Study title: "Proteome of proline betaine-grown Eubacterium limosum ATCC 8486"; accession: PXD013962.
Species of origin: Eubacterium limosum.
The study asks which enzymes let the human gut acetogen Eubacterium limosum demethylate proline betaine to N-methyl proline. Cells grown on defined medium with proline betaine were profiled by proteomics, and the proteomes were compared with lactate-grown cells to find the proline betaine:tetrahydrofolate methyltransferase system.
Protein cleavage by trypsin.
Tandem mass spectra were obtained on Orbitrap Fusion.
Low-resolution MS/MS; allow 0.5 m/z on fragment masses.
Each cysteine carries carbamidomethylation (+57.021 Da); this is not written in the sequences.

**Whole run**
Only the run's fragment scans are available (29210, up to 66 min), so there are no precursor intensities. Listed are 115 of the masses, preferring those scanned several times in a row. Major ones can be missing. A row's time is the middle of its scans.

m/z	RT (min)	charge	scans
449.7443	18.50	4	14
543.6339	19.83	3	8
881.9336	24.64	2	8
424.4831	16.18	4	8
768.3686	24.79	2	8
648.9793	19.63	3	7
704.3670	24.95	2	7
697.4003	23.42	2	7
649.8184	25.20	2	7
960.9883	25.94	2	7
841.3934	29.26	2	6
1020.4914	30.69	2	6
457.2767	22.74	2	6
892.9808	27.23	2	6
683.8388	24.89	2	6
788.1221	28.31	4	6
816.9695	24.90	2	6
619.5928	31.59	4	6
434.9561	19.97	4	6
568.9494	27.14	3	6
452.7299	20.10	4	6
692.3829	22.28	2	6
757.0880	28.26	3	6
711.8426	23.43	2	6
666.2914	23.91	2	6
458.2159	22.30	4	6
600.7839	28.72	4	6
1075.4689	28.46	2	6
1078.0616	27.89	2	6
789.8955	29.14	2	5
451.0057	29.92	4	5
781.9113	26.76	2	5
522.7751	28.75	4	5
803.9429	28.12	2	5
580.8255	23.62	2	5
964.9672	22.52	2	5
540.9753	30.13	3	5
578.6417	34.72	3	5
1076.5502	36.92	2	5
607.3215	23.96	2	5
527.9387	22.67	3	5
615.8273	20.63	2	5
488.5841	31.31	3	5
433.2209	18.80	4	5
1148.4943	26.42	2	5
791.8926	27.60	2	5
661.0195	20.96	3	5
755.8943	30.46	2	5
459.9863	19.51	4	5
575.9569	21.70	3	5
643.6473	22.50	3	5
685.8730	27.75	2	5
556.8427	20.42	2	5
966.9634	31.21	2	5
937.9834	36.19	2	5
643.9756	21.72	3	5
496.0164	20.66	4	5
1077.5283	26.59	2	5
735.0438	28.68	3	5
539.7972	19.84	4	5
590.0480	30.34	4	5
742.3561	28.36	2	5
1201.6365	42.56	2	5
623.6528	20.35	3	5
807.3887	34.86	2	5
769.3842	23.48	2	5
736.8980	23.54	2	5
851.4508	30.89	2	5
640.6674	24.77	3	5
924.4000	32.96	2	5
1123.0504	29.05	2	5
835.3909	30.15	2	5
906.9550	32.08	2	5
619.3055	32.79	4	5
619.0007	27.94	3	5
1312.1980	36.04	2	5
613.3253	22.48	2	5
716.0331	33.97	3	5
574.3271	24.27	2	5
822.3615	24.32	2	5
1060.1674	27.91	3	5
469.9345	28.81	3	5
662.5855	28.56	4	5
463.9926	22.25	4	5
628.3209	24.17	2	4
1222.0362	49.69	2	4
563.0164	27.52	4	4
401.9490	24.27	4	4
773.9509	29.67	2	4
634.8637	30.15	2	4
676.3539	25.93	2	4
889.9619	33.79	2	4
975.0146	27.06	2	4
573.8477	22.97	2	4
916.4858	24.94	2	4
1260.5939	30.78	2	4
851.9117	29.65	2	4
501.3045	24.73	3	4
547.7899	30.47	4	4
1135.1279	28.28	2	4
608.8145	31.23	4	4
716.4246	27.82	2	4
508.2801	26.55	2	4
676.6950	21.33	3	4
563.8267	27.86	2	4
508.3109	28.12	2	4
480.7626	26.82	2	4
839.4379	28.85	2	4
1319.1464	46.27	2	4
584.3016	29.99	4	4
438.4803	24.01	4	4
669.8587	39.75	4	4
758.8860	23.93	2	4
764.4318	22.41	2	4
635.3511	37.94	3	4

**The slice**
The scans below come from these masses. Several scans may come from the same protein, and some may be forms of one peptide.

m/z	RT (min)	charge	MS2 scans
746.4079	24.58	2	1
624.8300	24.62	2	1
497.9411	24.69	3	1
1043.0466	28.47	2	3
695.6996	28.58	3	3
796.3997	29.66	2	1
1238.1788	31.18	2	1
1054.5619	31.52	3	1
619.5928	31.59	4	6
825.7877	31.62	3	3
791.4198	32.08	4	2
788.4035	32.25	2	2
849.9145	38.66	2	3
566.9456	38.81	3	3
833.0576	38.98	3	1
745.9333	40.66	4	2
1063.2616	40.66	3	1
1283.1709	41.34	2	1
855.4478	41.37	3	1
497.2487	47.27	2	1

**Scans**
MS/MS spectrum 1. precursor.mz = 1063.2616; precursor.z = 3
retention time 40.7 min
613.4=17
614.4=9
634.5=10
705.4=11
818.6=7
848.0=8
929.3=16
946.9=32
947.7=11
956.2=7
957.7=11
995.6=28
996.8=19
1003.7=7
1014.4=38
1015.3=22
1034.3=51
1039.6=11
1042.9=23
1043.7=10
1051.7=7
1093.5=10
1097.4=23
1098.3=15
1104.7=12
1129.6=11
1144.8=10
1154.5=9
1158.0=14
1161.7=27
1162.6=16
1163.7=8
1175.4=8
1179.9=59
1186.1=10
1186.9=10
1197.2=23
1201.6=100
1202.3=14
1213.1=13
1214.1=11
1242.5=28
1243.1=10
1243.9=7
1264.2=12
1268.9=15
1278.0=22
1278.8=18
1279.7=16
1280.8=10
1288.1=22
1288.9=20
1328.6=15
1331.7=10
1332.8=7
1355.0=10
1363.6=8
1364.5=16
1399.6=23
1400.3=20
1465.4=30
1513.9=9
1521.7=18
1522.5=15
Top candidate: IVGILKEEIPPYIEVYGLGTNALATAAMLK - 99%
Interpreted peaks:
b18^2+	1014.4
b23^2+	1242.5
b9	995.6
y12	1161.7
b27^2+	1399.6
y21^2+	1097.4
b19^2+	1042.9
b24^2+	1278.0
b9 13C	996.8
b29^2+	1521.7
y12 13C	1162.6
b16^2+	929.3
b24-H2O^2+	1268.9
b25^2+	1328.6
y11	1104.7
b17^2+	957.7
y7	705.4
y6	634.5
b22^2+	1186.1
y14	1331.7
b20^2+	1093.5
b15^2+	848.0
b26^2+	1363.6
y14 13C	1332.8
y10	1003.7
y8	818.6

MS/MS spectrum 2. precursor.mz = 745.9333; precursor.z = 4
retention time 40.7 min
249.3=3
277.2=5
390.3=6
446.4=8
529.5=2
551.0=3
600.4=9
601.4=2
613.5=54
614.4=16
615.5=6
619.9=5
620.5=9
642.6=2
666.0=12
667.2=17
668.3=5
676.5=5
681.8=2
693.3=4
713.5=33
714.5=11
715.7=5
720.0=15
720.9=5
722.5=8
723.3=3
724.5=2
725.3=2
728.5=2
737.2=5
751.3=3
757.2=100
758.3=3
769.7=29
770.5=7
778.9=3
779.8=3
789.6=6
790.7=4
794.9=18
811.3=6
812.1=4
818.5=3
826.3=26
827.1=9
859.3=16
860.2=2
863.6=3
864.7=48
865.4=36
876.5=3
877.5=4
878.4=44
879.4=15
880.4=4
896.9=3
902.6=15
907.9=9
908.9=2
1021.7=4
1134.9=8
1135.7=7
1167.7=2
Top candidate: IYIPILPENNYIVSLEEKPLLLQIR - 99%
Interpreted peaks:
y19^3+	757.2
y22^3+	864.7
b6	713.5
y13^2+	769.7
y14^2+	826.3
y20^3+	794.9
y12^2+	720.0
y23^3+	902.6
b11^2+	666.0
b6 13C	714.5
b5	600.4
y15^2+	907.9
b12^2+	722.5
y19^2+	1134.9
b3	390.3
b2	277.2
y17^2+	1021.7
b5 13C	601.4
y4	529.5
y5	642.6
b10	1167.7

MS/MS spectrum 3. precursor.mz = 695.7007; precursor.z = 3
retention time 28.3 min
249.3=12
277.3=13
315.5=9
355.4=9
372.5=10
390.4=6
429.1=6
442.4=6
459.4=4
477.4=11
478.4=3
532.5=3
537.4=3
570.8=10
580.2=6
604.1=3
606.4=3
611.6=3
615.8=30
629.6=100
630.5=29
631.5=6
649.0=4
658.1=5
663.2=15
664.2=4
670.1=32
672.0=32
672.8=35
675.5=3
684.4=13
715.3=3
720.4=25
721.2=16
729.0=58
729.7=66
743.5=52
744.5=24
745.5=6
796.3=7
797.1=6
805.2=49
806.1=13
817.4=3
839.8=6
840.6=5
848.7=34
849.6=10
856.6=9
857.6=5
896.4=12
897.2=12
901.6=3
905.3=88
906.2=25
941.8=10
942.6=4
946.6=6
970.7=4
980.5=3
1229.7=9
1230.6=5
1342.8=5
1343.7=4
Top candidate: YILSPEKDPDALNPTNLGK - 99%
Interpreted peaks:
y6	629.6
y17^2+	905.3
b13^2+	729.0
y7	743.5
y15^2+	805.2
y16^2+	848.7
b12^2+	672.0
y6 13C	630.5
y7 13C	744.5
b12-H2O^2+	663.2
b2	277.3
a2	249.3
y17-H2O^2+	896.4
b4	477.4
y11^2+ or b10-H2O^2+	570.8
y7^2+ or b3-H2O	372.5
b17^2+	941.8
y6^2+	315.5
y8	856.6
b11	1229.7
b8	946.6
y8^2+	429.1
b10^2+	580.2
b3	390.4
b12	1342.8
b11 13C	1230.6
y8 13C	857.6
b12 13C	1343.7
b4-H2O	459.4
a6	675.5
b11-H2O^2+	606.4
y5	532.5
b4 13C	478.4
y6-H2O	611.6

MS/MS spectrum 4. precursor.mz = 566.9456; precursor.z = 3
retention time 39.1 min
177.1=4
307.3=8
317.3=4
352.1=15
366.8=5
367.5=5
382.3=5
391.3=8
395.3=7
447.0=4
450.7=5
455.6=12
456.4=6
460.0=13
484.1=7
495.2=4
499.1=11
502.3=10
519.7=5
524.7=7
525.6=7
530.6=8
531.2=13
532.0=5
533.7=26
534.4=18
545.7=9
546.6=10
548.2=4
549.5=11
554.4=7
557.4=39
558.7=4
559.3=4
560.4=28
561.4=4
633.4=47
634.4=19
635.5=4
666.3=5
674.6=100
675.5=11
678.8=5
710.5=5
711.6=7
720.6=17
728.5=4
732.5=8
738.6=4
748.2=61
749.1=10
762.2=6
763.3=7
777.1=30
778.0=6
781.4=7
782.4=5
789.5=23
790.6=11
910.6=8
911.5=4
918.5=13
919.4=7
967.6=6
Top candidate: GFFPCTAEGVMELLK - 99%
Interpreted peaks:
y12^2+	674.6
y13^2+	748.2
y5	633.4
b14^2+	777.1
b10^2+	533.7
y7	789.5
y5 13C	634.4
b13^2+	720.6
b3	352.1
y8^2+	460.0
y8	918.5
b8^2+	455.6
y7 13C	790.6
y4	502.3
y10^2+	545.7
y6	732.5
b7^2+	391.3
b10-H2O^2+	524.7
b7	781.4
y8 13C	919.4
b7-H2O	763.3
y7^2+	395.3
a2	177.1
y9^2+	495.2

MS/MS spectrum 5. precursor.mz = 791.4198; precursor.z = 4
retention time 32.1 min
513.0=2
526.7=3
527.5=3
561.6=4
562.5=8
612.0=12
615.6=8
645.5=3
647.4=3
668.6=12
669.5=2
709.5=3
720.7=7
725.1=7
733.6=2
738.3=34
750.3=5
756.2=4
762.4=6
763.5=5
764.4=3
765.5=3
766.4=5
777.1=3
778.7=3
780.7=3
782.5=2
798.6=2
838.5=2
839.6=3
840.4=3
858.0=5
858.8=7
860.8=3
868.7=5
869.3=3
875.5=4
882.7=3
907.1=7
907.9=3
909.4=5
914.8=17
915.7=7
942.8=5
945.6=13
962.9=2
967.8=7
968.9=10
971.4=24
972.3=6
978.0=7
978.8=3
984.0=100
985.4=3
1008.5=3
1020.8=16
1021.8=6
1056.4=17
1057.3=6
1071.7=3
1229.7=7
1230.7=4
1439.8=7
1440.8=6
Top candidate: TLNDDKN[+0.9840]IHAVLIFKPLPEQLDEEEIK - 55%; or TLN[+0.9840]DDKNIHAVLIFKPLPEQLDEEEIK - 35%
These differ only in where the modification sits.
Interpreted peaks, assuming the first:
y16^2+	971.4
y15^2+	914.8
y18^2+	1056.4
y17^2+	1020.8
y24^3+	945.6
b11^2+	612.0
b12^2+	668.6
b25^3+	968.9
b10^2+	562.5
y10^2+	615.6
y12	1439.8
b17^2+	967.8
b13^2+	725.1
y10	1229.7
y6	762.4
y12 13C	1440.8
y14^2+	858.0
y10 13C	1230.7
y7	875.5
y5	647.4
b14^2+	798.6

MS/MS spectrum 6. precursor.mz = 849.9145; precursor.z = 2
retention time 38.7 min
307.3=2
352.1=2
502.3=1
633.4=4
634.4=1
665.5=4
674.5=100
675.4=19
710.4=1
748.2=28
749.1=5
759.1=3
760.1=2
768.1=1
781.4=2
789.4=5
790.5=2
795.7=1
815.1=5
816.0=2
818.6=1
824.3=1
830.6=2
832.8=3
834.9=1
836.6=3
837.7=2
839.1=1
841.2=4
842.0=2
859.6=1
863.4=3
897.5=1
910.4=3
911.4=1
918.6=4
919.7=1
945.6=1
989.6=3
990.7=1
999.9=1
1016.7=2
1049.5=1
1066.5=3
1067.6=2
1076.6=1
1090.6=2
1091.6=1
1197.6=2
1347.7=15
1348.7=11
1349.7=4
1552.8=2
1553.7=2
Same neutral mass as scan 4, at another charge and at about the same time. Shared peaks include that scan's b3, b7, y5, y7, y8, y12^2+ and y13^2+.
Top candidate: GFFPCTAEGVMELLK - 99%
Interpreted peaks:
y12^2+	674.5
y13^2+	748.2
y12	1347.7
y12 13C	1348.7
y7	789.4
y12-H2O^2+	665.5
y5	633.4
y8	918.6
b10	1066.5
y9	989.6
b8	910.4
b3	352.1
b10 13C	1067.6
y10	1090.6
b14	1552.8
b14 13C	1553.7
y7 13C	790.5
b7	781.4
b11	1197.6
y8 13C	919.7
y5 13C	634.4
y9 13C	990.7
y10 13C	1091.6
b8 13C	911.4

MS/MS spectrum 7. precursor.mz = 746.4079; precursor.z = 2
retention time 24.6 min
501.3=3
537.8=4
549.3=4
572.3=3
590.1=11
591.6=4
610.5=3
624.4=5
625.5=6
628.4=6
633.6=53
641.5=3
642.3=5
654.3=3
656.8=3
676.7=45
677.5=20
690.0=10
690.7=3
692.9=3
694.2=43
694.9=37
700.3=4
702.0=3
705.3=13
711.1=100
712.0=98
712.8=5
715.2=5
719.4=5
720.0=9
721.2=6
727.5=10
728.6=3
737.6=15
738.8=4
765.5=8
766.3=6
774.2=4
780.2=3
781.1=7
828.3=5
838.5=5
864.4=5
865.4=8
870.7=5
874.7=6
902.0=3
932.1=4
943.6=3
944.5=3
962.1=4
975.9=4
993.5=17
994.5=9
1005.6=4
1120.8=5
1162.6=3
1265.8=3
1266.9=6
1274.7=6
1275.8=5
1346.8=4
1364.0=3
Top candidate: LLSGKEVSESMLAK - 99%
Interpreted peaks:
y12^2+	633.6
y9	993.5
parent-H2O^2+	737.6
y11^2+	590.1
b7	727.5
y13^2+	690.0
y9 13C	994.5
y7	765.5
b6	628.4
b12	1274.7
b12 13C	1275.8
y8	864.4
y5	549.3
b9	943.6
b6-H2O	610.5
b7 13C	728.6
y12	1265.8

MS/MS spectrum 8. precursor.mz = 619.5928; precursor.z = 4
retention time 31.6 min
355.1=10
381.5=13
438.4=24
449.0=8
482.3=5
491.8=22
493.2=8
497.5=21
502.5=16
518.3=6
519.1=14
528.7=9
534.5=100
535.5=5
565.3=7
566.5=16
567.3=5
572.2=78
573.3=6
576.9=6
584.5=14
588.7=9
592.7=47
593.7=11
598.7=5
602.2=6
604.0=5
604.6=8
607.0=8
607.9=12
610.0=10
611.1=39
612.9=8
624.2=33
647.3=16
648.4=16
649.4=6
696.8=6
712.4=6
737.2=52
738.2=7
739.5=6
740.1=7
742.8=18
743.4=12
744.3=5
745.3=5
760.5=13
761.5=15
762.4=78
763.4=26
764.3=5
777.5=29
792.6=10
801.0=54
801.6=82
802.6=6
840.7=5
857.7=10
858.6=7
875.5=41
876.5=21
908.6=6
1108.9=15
Top candidate: NIHAVLIFKPLPEQLDEEEIK - 99%
Interpreted peaks:
b14^3+	534.5
y6	762.4
b15^3+ or y14^3+	572.2
b14^2+	801.0
b13^2+	737.2
y7	875.5
b11^2+	624.2
y6 13C	763.4
y7^2+	438.4
b13^3+	491.8
y7 13C	876.5
y8^2+	502.5
b6	648.4
y5	647.3
b19^2+	1108.9
b7	761.5
b9^2+	519.1
b7^2+ or y6^2+	381.5
b7-H2O	743.4
b15^2+	857.7
b8	908.6
b6 13C	649.4

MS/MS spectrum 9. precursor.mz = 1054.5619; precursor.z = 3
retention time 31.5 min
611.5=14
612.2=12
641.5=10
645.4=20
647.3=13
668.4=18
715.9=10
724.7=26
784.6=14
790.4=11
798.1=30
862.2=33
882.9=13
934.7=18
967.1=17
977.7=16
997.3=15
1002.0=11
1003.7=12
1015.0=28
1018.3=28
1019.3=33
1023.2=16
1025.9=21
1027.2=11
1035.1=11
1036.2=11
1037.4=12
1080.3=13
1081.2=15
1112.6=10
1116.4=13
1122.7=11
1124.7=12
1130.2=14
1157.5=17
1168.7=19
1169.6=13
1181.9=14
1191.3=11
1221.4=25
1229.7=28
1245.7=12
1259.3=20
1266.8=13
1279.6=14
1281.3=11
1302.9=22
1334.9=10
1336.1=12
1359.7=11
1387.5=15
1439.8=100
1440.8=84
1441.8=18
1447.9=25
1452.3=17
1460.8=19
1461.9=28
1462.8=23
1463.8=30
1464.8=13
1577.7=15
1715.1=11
Compared with scan 8, the neutral mass is about 686.32 Da heavier. The peaks in common include that scan's y5. Moved by the same mass, divided by the ion's charge: that scan's b6 to 1334.9 (b12 here), b7 to 1447.9 (b13 here), b9^2+ to 862.2 (b15^2+ here), b11^2+ to 967.1 (b17^2+ here), b13^2+ to 1080.3 (b19^2+ here).
Top candidate: TLNDDKNIHAVLIFKPLPEQLDEEEIK - 90%
Interpreted peaks:
y12	1439.8
y12 13C	1440.8
b15^2+	862.2
b14^2+	798.1
y10	1229.7
b13^2+	724.7
b13	1447.9
b17^3+	645.4
b17^2+	967.1
b24^2+	1387.5
y13^2+	784.6
b11^2+	611.5
b19^2+	1080.3
y5	647.3
y19^2+	1124.7
y8	1003.7
b10	1122.7
y14	1715.1
y23^2+	1359.7
b12	1334.9

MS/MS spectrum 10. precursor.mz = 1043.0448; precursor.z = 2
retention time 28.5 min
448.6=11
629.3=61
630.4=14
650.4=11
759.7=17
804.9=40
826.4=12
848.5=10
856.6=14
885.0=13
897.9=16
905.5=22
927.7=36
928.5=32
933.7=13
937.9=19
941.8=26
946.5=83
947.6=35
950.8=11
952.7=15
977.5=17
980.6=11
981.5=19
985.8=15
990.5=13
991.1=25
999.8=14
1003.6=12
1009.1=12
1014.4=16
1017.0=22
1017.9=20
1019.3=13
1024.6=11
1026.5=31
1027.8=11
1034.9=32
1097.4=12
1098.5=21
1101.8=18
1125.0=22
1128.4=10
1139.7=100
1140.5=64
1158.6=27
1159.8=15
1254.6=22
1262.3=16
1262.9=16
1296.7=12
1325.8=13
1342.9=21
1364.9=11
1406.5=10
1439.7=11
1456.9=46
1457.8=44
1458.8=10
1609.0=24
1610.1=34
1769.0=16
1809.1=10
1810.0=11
Same neutral mass as scan 3, in a different charge state and at about the same time. Recurring here: that scan's b8, b12, y6, y8, y15^2+ and y16^2+.
Top candidate: YILSPEKDPDALNPTNLGK - 99%
Interpreted peaks:
y11	1139.7
b8	946.5
y11 13C	1140.5
y6	629.3
b13	1456.9
b13 13C	1457.8
y15^2+	804.9
y9	927.7
b8 13C	947.6
b9-NH3	1026.5
b10	1158.6
y15	1609.0
y12	1254.6
b12	1342.9
b16	1769.0
y8	856.6
y6 13C	630.4
b12-NH3	1325.8
b16^2+	885.0
y17 13C	1810.0
b13-NH3	1439.7
y10-H2O	1024.6
y17	1809.1
y16^2+	848.5

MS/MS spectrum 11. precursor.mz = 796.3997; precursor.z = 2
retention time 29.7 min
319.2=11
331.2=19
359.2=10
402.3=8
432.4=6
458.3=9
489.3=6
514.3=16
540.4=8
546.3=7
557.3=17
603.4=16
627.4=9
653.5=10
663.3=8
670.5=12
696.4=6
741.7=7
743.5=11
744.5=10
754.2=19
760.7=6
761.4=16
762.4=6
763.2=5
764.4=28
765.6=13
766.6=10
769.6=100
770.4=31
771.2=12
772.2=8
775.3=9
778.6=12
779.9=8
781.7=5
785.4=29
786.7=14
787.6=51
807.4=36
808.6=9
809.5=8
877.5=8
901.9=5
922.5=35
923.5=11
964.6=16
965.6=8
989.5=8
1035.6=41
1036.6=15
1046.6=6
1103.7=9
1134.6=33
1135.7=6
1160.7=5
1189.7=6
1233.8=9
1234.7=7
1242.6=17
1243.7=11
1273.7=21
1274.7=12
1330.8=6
Top candidate: MNIVVLDGM[+15.9949]GGGIGSR - 99%
Interpreted peaks:
parent-H2O^2+	787.6
y11	1035.6
y9	807.4
y10	922.5
y12	1134.6
b7	785.4
b13	1273.7
a3	331.2
b5	557.3
y7	603.4
y11 13C	1036.6
b13 13C	1274.7
b6	670.5
y3	319.2
y10 13C	923.5
b6-NH3	653.5
b3	359.2
y13	1233.8
b4	458.3
y9 13C	808.6
b11	1103.7
b9	989.5
b5-NH3	540.4
y6	546.3
y13 13C	1234.7
y12 13C	1135.7
y4	432.4
b10	1046.6
b14	1330.8
y5	489.3
b12	1160.7

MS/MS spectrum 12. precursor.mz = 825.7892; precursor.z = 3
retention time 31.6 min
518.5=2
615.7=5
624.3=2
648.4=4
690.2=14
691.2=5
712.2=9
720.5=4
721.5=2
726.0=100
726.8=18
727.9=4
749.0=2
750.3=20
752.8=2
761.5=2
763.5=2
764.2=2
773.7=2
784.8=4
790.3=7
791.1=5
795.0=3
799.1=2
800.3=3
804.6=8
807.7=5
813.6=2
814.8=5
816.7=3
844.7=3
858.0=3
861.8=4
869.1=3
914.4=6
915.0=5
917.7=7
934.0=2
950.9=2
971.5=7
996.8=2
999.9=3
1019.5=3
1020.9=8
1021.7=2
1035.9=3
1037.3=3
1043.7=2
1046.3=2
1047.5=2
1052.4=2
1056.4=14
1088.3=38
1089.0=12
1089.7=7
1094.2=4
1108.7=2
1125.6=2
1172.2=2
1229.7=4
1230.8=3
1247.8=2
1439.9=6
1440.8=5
Same neutral mass as scan 8, in a different charge state and at about the same time. The peaks in common include scan 8's b6, b7 and b19^2+.
Top candidate: NIHAVLIFKPLPEQLDEEEIK - 99%
Interpreted peaks:
y19^3+	750.3
y18^2+	1056.4
y12-NH3^2+	712.2
y17^2+	1020.9
y12	1439.9
y12 13C	1440.8
y12^2+	720.5
y10	1229.7
b6	648.4
y10 13C	1230.8
b19^2+	1108.7
b7	761.5

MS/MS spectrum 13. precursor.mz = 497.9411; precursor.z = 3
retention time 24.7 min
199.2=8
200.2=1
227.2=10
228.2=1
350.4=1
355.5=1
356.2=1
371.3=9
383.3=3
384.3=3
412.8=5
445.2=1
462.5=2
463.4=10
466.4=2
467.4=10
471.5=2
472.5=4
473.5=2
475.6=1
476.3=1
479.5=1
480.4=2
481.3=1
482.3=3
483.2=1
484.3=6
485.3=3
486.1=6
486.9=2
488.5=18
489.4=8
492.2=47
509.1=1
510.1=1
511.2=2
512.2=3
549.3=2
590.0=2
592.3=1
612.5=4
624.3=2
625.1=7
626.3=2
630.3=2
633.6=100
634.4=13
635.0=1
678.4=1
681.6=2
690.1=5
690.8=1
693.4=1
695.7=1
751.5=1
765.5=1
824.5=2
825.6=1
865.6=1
The same neutral mass as scan 7, in a different charge state and at about the same time. Shared peaks include scan 7's y11^2+, y12^2+ and y13^2+.
Top candidate: LLSGKEVSESMLAK - 99%
Interpreted peaks:
y12^2+	633.6
parent-H2O^3+	492.2
y9-H2O^2+	488.5
b9-H2O^2+	463.4
b2	227.2
b4	371.3
a2	199.2
y13^2+	690.1
b9^2+	472.5
y7^2+	383.3
b5-NH3	482.3
y11^2+	590.0

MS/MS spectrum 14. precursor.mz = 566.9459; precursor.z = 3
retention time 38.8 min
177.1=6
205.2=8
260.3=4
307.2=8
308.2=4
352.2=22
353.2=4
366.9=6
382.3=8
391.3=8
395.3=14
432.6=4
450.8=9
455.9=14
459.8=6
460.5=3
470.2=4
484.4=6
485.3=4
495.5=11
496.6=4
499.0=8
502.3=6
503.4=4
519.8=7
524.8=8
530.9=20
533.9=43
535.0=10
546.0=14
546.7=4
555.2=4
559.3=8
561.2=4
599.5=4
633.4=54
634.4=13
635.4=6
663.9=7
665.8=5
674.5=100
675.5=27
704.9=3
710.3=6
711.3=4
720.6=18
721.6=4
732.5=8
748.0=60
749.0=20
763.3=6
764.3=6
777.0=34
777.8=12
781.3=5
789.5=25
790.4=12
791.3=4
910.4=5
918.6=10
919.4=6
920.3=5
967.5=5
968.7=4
The same precursor as scan 4 and at about the same time. Shared peaks include scan 4's y7, y7^2+, y8, y8^2+, y9^2+, y10^2+, y12^2+ and y13^2+.
Top candidate: GFFPCTAEGVMELLK - 99%
Interpreted peaks:
y12^2+	674.5
y13^2+	748.0
y5	633.4
b10^2+	533.9
b14^2+	777.0
y7	789.5
b3	352.2
b13^2+	720.6
y10^2+	546.0
b8^2+	455.9
y7^2+	395.3
y5 13C	634.4
y7 13C	790.4
y9^2+	495.5
y8	918.6
y8-H2O^2+	450.8
b10-H2O^2+	524.8
b7^2+	391.3
y6	732.5
b2	205.2
b12^2+	663.9
a2	177.1
b6	710.3
y4	502.3
y8 13C	919.4
y8^2+	459.8
b8	910.4
b7	781.3
b9	967.5
b3 13C	353.2
b11^2+	599.5
y2	260.3

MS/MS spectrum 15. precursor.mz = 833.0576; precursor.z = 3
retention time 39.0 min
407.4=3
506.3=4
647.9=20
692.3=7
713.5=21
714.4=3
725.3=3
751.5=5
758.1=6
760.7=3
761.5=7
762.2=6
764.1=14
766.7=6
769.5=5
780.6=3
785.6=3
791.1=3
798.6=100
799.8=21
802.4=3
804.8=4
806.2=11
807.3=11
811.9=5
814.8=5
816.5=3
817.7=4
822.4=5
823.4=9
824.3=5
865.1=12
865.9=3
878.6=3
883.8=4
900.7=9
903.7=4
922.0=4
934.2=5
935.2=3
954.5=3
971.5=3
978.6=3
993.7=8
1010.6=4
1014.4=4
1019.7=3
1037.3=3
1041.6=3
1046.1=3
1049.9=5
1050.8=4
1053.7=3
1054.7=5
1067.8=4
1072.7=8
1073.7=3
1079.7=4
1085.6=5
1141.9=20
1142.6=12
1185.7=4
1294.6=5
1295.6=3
Top candidate: ADVIIGSIAMTMPNEMMGEVTMR - 99%
Interpreted peaks:
y12^2+	713.5
y11^2+	647.9
y13^2+	764.1
y15^2+	865.1
y7	823.4
y18^2+	993.7
b11	1072.7
y6	692.3
b8-H2O	751.5
y11	1294.6
b8	769.5
y7 13C	824.3
y4	506.3
b10	971.5
y11 13C	1295.6
b11 13C	1073.7
y8	954.5
y3	407.4
b20^2+	1046.1

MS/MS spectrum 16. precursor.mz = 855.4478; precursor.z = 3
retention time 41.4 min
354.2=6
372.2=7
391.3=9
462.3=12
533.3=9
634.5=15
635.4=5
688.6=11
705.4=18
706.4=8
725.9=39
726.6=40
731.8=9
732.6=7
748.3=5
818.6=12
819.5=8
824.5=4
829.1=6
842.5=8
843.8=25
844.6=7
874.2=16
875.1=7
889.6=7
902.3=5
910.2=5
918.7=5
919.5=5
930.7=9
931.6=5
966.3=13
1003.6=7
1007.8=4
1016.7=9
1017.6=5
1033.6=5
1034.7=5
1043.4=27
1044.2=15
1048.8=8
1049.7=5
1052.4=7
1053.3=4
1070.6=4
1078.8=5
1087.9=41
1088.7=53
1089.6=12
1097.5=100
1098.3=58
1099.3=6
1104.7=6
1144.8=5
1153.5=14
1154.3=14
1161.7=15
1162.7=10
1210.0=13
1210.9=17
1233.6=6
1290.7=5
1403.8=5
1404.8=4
Compared with scan 1, the neutral mass is about 623.44 Da lighter. Shared peaks include scan 1's y6, y7, y8, y10, y11, y12 and y21^2+. Moved by the same mass, divided by the ion's charge: scan 1's b9 to 372.2 (b3 here), b22^2+ to 874.2 (b16^2+ here), b23^2+ to 930.7 (b17^2+ here), b24^2+ to 966.3 (b18^2+ here), b25^2+ to 1016.7 (b19^2+ here).
Top candidate: EEIPPYIEVYGLGTNALATAAMLK - 99%
Interpreted peaks:
y21^2+	1097.5
b21^2+	1087.9
y7	705.4
b16^2+	874.2
y6	634.5
y12	1161.7
b22^2+ or y22^2+	1153.5
b18^2+	966.3
b23^2+ or y23-NH3^2+	1210.0
y4	462.3
y8	818.6
y12 13C	1162.7
y5	533.3
y3	391.3
b19^2+	1016.7
b17^2+	930.7
y20^2+	1048.8
b7	842.5
y7 13C	706.4
b3	372.2
y10	1003.6
y9	889.6
y11	1104.7
b3-H2O	354.2
b10	1233.6
y18^2+	918.7
y6 13C	635.4
b11	1290.7
b12	1403.8
b9	1070.6
b12 13C	1404.8
b7-H2O	824.5

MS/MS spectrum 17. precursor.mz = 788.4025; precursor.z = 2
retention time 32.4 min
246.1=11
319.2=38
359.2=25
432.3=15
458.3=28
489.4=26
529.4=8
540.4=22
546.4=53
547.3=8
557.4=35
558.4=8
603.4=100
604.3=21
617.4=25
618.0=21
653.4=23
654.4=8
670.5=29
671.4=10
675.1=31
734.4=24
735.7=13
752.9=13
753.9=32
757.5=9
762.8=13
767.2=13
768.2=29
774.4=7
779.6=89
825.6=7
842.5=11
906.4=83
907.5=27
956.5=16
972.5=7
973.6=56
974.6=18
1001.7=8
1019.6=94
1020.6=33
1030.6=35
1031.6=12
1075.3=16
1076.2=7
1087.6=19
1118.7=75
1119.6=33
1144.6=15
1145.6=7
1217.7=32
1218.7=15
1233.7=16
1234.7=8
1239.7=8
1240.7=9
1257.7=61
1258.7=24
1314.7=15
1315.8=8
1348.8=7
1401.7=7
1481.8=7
Relative to scan 11, this peptide measures about 15.99 Da lighter. The peaks in common include scan 11's b4, b5, b6, y3, y4, y5, y6 and y7. Moved by the same mass: scan 11's b9 to 973.6, b10 to 1030.6, b11 to 1087.6, b12 to 1144.6, b13 to 1257.7.
Top candidate: MNIVVLDGMGGGIGSR - 99%
Interpreted peaks:
y7	603.4
y11	1019.6
parent-H2O^2+	779.6
y10	906.4
y12	1118.7
b13	1257.7
b9	973.6
y6	546.4
y3	319.2
b10	1030.6
b5	557.4
y11 13C	1020.6
y12 13C	1119.6
y13	1217.7
b6	670.5
b4	458.3
y10 13C	907.5
y5	489.4
b3	359.2
b13 13C	1258.7
y8	734.4
b6-NH3	653.4
b5-NH3	540.4
y7 13C	604.3
b11	1087.6
b9 13C	974.6
b9-NH3	956.5
b14	1314.7
y4	432.3
y13 13C	1218.7
b12	1144.6
b10 13C	1031.6
b2	246.1
b8	842.5
b6 13C	671.4
b13-NH3	1240.7
a7	757.5
b14 13C	1315.8
y6 13C	547.3
b6-NH3 13C	654.4
b5 13C	558.4
b13-H2O	1239.7
b12 13C	1145.6
b8-NH3	825.6
b15	1401.7
y9-NH3	774.4

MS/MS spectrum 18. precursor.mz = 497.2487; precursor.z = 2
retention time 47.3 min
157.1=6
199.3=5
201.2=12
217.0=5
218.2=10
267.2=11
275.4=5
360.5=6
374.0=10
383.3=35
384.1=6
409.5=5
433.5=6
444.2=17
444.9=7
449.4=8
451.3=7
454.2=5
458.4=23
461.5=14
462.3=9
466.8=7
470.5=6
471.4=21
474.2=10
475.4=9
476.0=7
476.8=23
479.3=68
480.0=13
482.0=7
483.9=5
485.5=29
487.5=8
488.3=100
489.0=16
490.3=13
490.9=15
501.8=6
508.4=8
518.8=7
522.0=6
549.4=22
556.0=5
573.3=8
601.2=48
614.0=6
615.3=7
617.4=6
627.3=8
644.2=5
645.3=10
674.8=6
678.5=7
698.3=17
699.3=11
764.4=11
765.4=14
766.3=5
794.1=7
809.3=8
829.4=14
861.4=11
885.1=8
Top candidate: EVSESMLAK - 95%
Interpreted peaks:
parent-H2O^2+	488.3
y7^2+	383.3
y5	549.4
y7	765.4
b8-H2O	829.4
a2 or y2-NH3	201.2
b6-H2O	645.3
y2	218.2
y6	678.5
y7 13C	766.3
y5^2+	275.4

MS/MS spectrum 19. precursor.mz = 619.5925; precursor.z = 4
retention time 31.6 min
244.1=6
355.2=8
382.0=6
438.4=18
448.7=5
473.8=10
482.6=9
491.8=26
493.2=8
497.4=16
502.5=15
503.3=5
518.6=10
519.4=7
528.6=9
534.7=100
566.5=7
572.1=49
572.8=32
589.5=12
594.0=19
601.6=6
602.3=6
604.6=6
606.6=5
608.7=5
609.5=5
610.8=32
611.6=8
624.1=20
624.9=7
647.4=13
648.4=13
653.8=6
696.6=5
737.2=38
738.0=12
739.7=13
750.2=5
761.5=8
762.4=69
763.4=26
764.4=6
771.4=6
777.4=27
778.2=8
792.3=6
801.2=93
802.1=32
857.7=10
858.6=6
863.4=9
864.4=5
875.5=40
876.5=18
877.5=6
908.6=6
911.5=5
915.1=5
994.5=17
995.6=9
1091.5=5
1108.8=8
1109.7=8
The same precursor as scan 8 and at about the same time. The peaks in common include scan 8's b14^3+, b15^2+, b19^2+, y5, y6, y7, y7^2+ and y8^2+.
Top candidate: NIHAVLIFKPLPEQLDEEEIK - 99%
Interpreted peaks:
b14^3+	534.7
b14^2+	801.2
y6	762.4
b15^3+	572.1
y7	875.5
b13^2+	737.2
b20^3+	777.4
y6 13C	763.4
b13^3+	491.8
b11^2+	624.1
y7^2+	438.4
y7 13C	876.5
y8^2+	502.5
b19^3+	739.7
y5	647.4
b15^2+	857.7
b7	761.5
b19^2+	1108.8
b8	908.6

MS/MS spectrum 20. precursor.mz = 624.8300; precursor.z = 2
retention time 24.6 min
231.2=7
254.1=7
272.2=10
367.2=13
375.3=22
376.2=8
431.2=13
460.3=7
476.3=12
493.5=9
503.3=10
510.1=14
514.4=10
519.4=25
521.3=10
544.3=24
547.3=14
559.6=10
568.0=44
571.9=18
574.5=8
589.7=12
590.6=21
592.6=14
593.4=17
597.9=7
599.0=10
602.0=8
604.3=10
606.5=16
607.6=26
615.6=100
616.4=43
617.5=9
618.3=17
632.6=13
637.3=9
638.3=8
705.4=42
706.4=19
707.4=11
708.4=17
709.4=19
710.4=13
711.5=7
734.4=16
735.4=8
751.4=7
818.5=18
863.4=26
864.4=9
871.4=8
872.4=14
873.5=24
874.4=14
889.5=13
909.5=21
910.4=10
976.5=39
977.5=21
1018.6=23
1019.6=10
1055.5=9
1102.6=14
Top candidate: MVEAISASEAIK - 99%
Interpreted peaks:
parent-H2O^2+	615.6
y7	705.4
b5	544.3
y10	1018.6
y7 13C	706.4
y8	818.5
y6	618.3
b11	1102.6
y5	547.3
y9	889.5
b4	431.2
y10 13C	1019.6
y11^2+	559.6
y9-H2O	871.4
b2	231.2
y4	460.3

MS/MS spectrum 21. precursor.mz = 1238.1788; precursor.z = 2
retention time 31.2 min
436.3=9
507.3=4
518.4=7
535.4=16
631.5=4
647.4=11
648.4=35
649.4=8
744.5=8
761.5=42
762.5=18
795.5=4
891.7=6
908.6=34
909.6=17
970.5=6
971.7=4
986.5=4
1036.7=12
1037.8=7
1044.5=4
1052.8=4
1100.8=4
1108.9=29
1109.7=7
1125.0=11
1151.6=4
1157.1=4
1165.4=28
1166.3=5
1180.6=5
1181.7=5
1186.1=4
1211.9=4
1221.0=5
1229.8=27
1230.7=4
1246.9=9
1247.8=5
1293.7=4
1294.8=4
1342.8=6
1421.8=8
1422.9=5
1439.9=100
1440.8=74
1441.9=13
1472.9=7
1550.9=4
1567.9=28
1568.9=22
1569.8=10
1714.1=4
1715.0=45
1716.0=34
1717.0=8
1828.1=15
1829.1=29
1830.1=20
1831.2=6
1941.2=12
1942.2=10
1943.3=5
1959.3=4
The same neutral mass as scan 8, in a different charge state and at about the same time. Recurring here: that scan's b6, b7, b8, b19^2+, y5 and y6.
Top candidate: NIHAVLIFKPLPEQLDEEEIK - 99%
Interpreted peaks:
y12	1439.9
y12 13C	1440.8
y14	1715.0
b7	761.5
b6	648.4
b8	908.6
y14 13C	1716.0
b16	1829.1
b19^2+	1108.9
b20^2+	1165.4
y13	1567.9
y13 13C	1568.9
b16 13C	1830.1
y6	762.5
b8 13C	909.6
b5	535.4
y15	1828.1
b9	1036.7
y16	1941.2
y19^2+	1125.0
y5	647.4
y16 13C	1942.2
b4	436.3
b11	1246.9
b6 13C	649.4
b7-NH3	744.5
y12-H2O	1421.8
b9 13C	1037.8
b13	1472.9
b8-NH3	891.7
y11	1342.8
y12-H2O 13C	1422.9
b11 13C	1247.8
a5	507.3
y13-NH3	1550.9
b6-NH3	631.5
b15	1714.1
y8-NH3	986.5

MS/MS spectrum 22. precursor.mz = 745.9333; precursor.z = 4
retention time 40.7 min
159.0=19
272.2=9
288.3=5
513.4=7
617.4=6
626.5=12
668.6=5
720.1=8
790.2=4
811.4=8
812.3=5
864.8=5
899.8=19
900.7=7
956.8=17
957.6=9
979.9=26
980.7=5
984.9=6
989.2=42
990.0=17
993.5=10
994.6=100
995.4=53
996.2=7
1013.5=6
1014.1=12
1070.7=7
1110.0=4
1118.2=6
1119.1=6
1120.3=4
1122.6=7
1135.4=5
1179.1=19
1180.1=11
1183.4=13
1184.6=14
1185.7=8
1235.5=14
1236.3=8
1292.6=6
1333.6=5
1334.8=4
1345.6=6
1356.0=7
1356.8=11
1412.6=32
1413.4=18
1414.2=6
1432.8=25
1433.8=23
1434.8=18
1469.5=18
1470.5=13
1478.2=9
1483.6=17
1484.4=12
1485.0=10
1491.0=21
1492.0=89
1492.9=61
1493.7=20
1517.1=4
Top candidate: IYIPILPENNYIVSLEEKPLLLQIR - 90%
Interpreted peaks:
y24^3+	956.8
y12^2+	720.1
y13^3+	513.4
y22^3+	864.8
y2	288.3

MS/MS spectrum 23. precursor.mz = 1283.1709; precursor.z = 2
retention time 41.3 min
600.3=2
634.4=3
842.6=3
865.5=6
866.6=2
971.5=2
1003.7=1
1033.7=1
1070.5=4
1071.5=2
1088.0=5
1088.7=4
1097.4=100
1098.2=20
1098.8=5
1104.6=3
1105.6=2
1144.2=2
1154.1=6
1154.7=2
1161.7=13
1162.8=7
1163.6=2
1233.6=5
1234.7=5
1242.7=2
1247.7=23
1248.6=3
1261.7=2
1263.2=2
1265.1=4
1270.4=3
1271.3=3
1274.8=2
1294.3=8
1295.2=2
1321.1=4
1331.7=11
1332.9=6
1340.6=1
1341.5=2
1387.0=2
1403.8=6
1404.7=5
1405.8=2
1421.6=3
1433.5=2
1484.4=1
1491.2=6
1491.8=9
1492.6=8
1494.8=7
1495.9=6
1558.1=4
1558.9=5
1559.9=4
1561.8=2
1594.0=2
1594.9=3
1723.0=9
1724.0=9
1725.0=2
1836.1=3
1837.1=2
Top candidate: EEIPPYIEVYGLGTNALATAAMLK picked at isotope +1 - 99%
Interpreted peaks:
y21^2+	1097.4
y12	1161.7
y14	1331.7
y17 13C	1724.0
y17	1723.0
y15	1494.8
y12 13C	1162.8
b12	1403.8
y15 13C	1495.9
y14 13C	1332.9
b10	1233.6
b12 13C	1404.7
b9	1070.5
y18	1836.1
b7	842.6
y11	1104.6
y16 13C	1594.9
y6	634.4
y16	1594.0
b8	971.5
b9 13C	1071.5
y18 13C	1837.1
b14	1561.8
y11 13C	1105.6

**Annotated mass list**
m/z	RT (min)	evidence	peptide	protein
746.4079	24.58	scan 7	LLSGKEVSESMLAK	folD
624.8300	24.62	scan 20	MVEAISASEAIK	DUF3842 family protein (A0AAC9QTZ4)
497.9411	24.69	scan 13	LLSGKEVSESMLAK	folD
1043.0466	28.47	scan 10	YILSPEKDPDALNPTNLGK	folD
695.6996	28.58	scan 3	YILSPEKDPDALNPTNLGK	folD
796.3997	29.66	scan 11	MNIVVLDGM[+15.9949]GGGIGSR	DUF3842 family protein (A0AAC9QTZ4)
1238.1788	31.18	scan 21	NIHAVLIFKPLPEQLDEEEIK	folD
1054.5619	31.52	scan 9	TLNDDKNIHAVLIFKPLPEQLDEEEIK	folD
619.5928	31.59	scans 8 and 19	NIHAVLIFKPLPEQLDEEEIK	folD
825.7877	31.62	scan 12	NIHAVLIFKPLPEQLDEEEIK	folD
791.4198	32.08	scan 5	TLNDDKN[+0.9840]IHAVLIFKPLPEQLDEEEIK (site uncertain)	folD
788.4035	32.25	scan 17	MNIVVLDGMGGGIGSR	DUF3842 family protein (A0AAC9QTZ4)
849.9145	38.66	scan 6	GFFPCTAEGVMELLK	folD
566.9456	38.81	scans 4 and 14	GFFPCTAEGVMELLK	folD
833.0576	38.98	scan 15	ADVIIGSIAMTMPNEMMGEVTMR	DUF3842 family protein (A0AAC9QTZ4)
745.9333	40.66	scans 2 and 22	IYIPILPENNYIVSLEEKPLLLQIR	DUF3842 family protein (A0AAC9QTZ4)
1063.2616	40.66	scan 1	IVGILKEEIPPYIEVYGLGTNALATAAMLK	DUF3842 family protein (A0AAC9QTZ4)
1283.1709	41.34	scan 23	EEIPPYIEVYGLGTNALATAAMLK picked at isotope +1	DUF3842 family protein (A0AAC9QTZ4)
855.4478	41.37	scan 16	EEIPPYIEVYGLGTNALATAAMLK	DUF3842 family protein (A0AAC9QTZ4)
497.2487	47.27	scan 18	EVSESMLAK	folD

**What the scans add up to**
- Scans 1, 2, 11, 15, 16, 17, 20, 22 and 23: 6 peptides of DUF3842 family protein (B2M23_08425, A0AAC9QTZ4). These scans cover residues 1-46 and 66-125 of its 137 residues.
- Scans 3, 4, 5, 6, 7, 8, 9, 10, 12, 13, 14, 18, 19 and 21: 6 peptides of Bifunctional protein FolD (folD, A0AAC9QSF5). These scans cover residues 5-18, 84-129 and 137-151 of its 300 residues.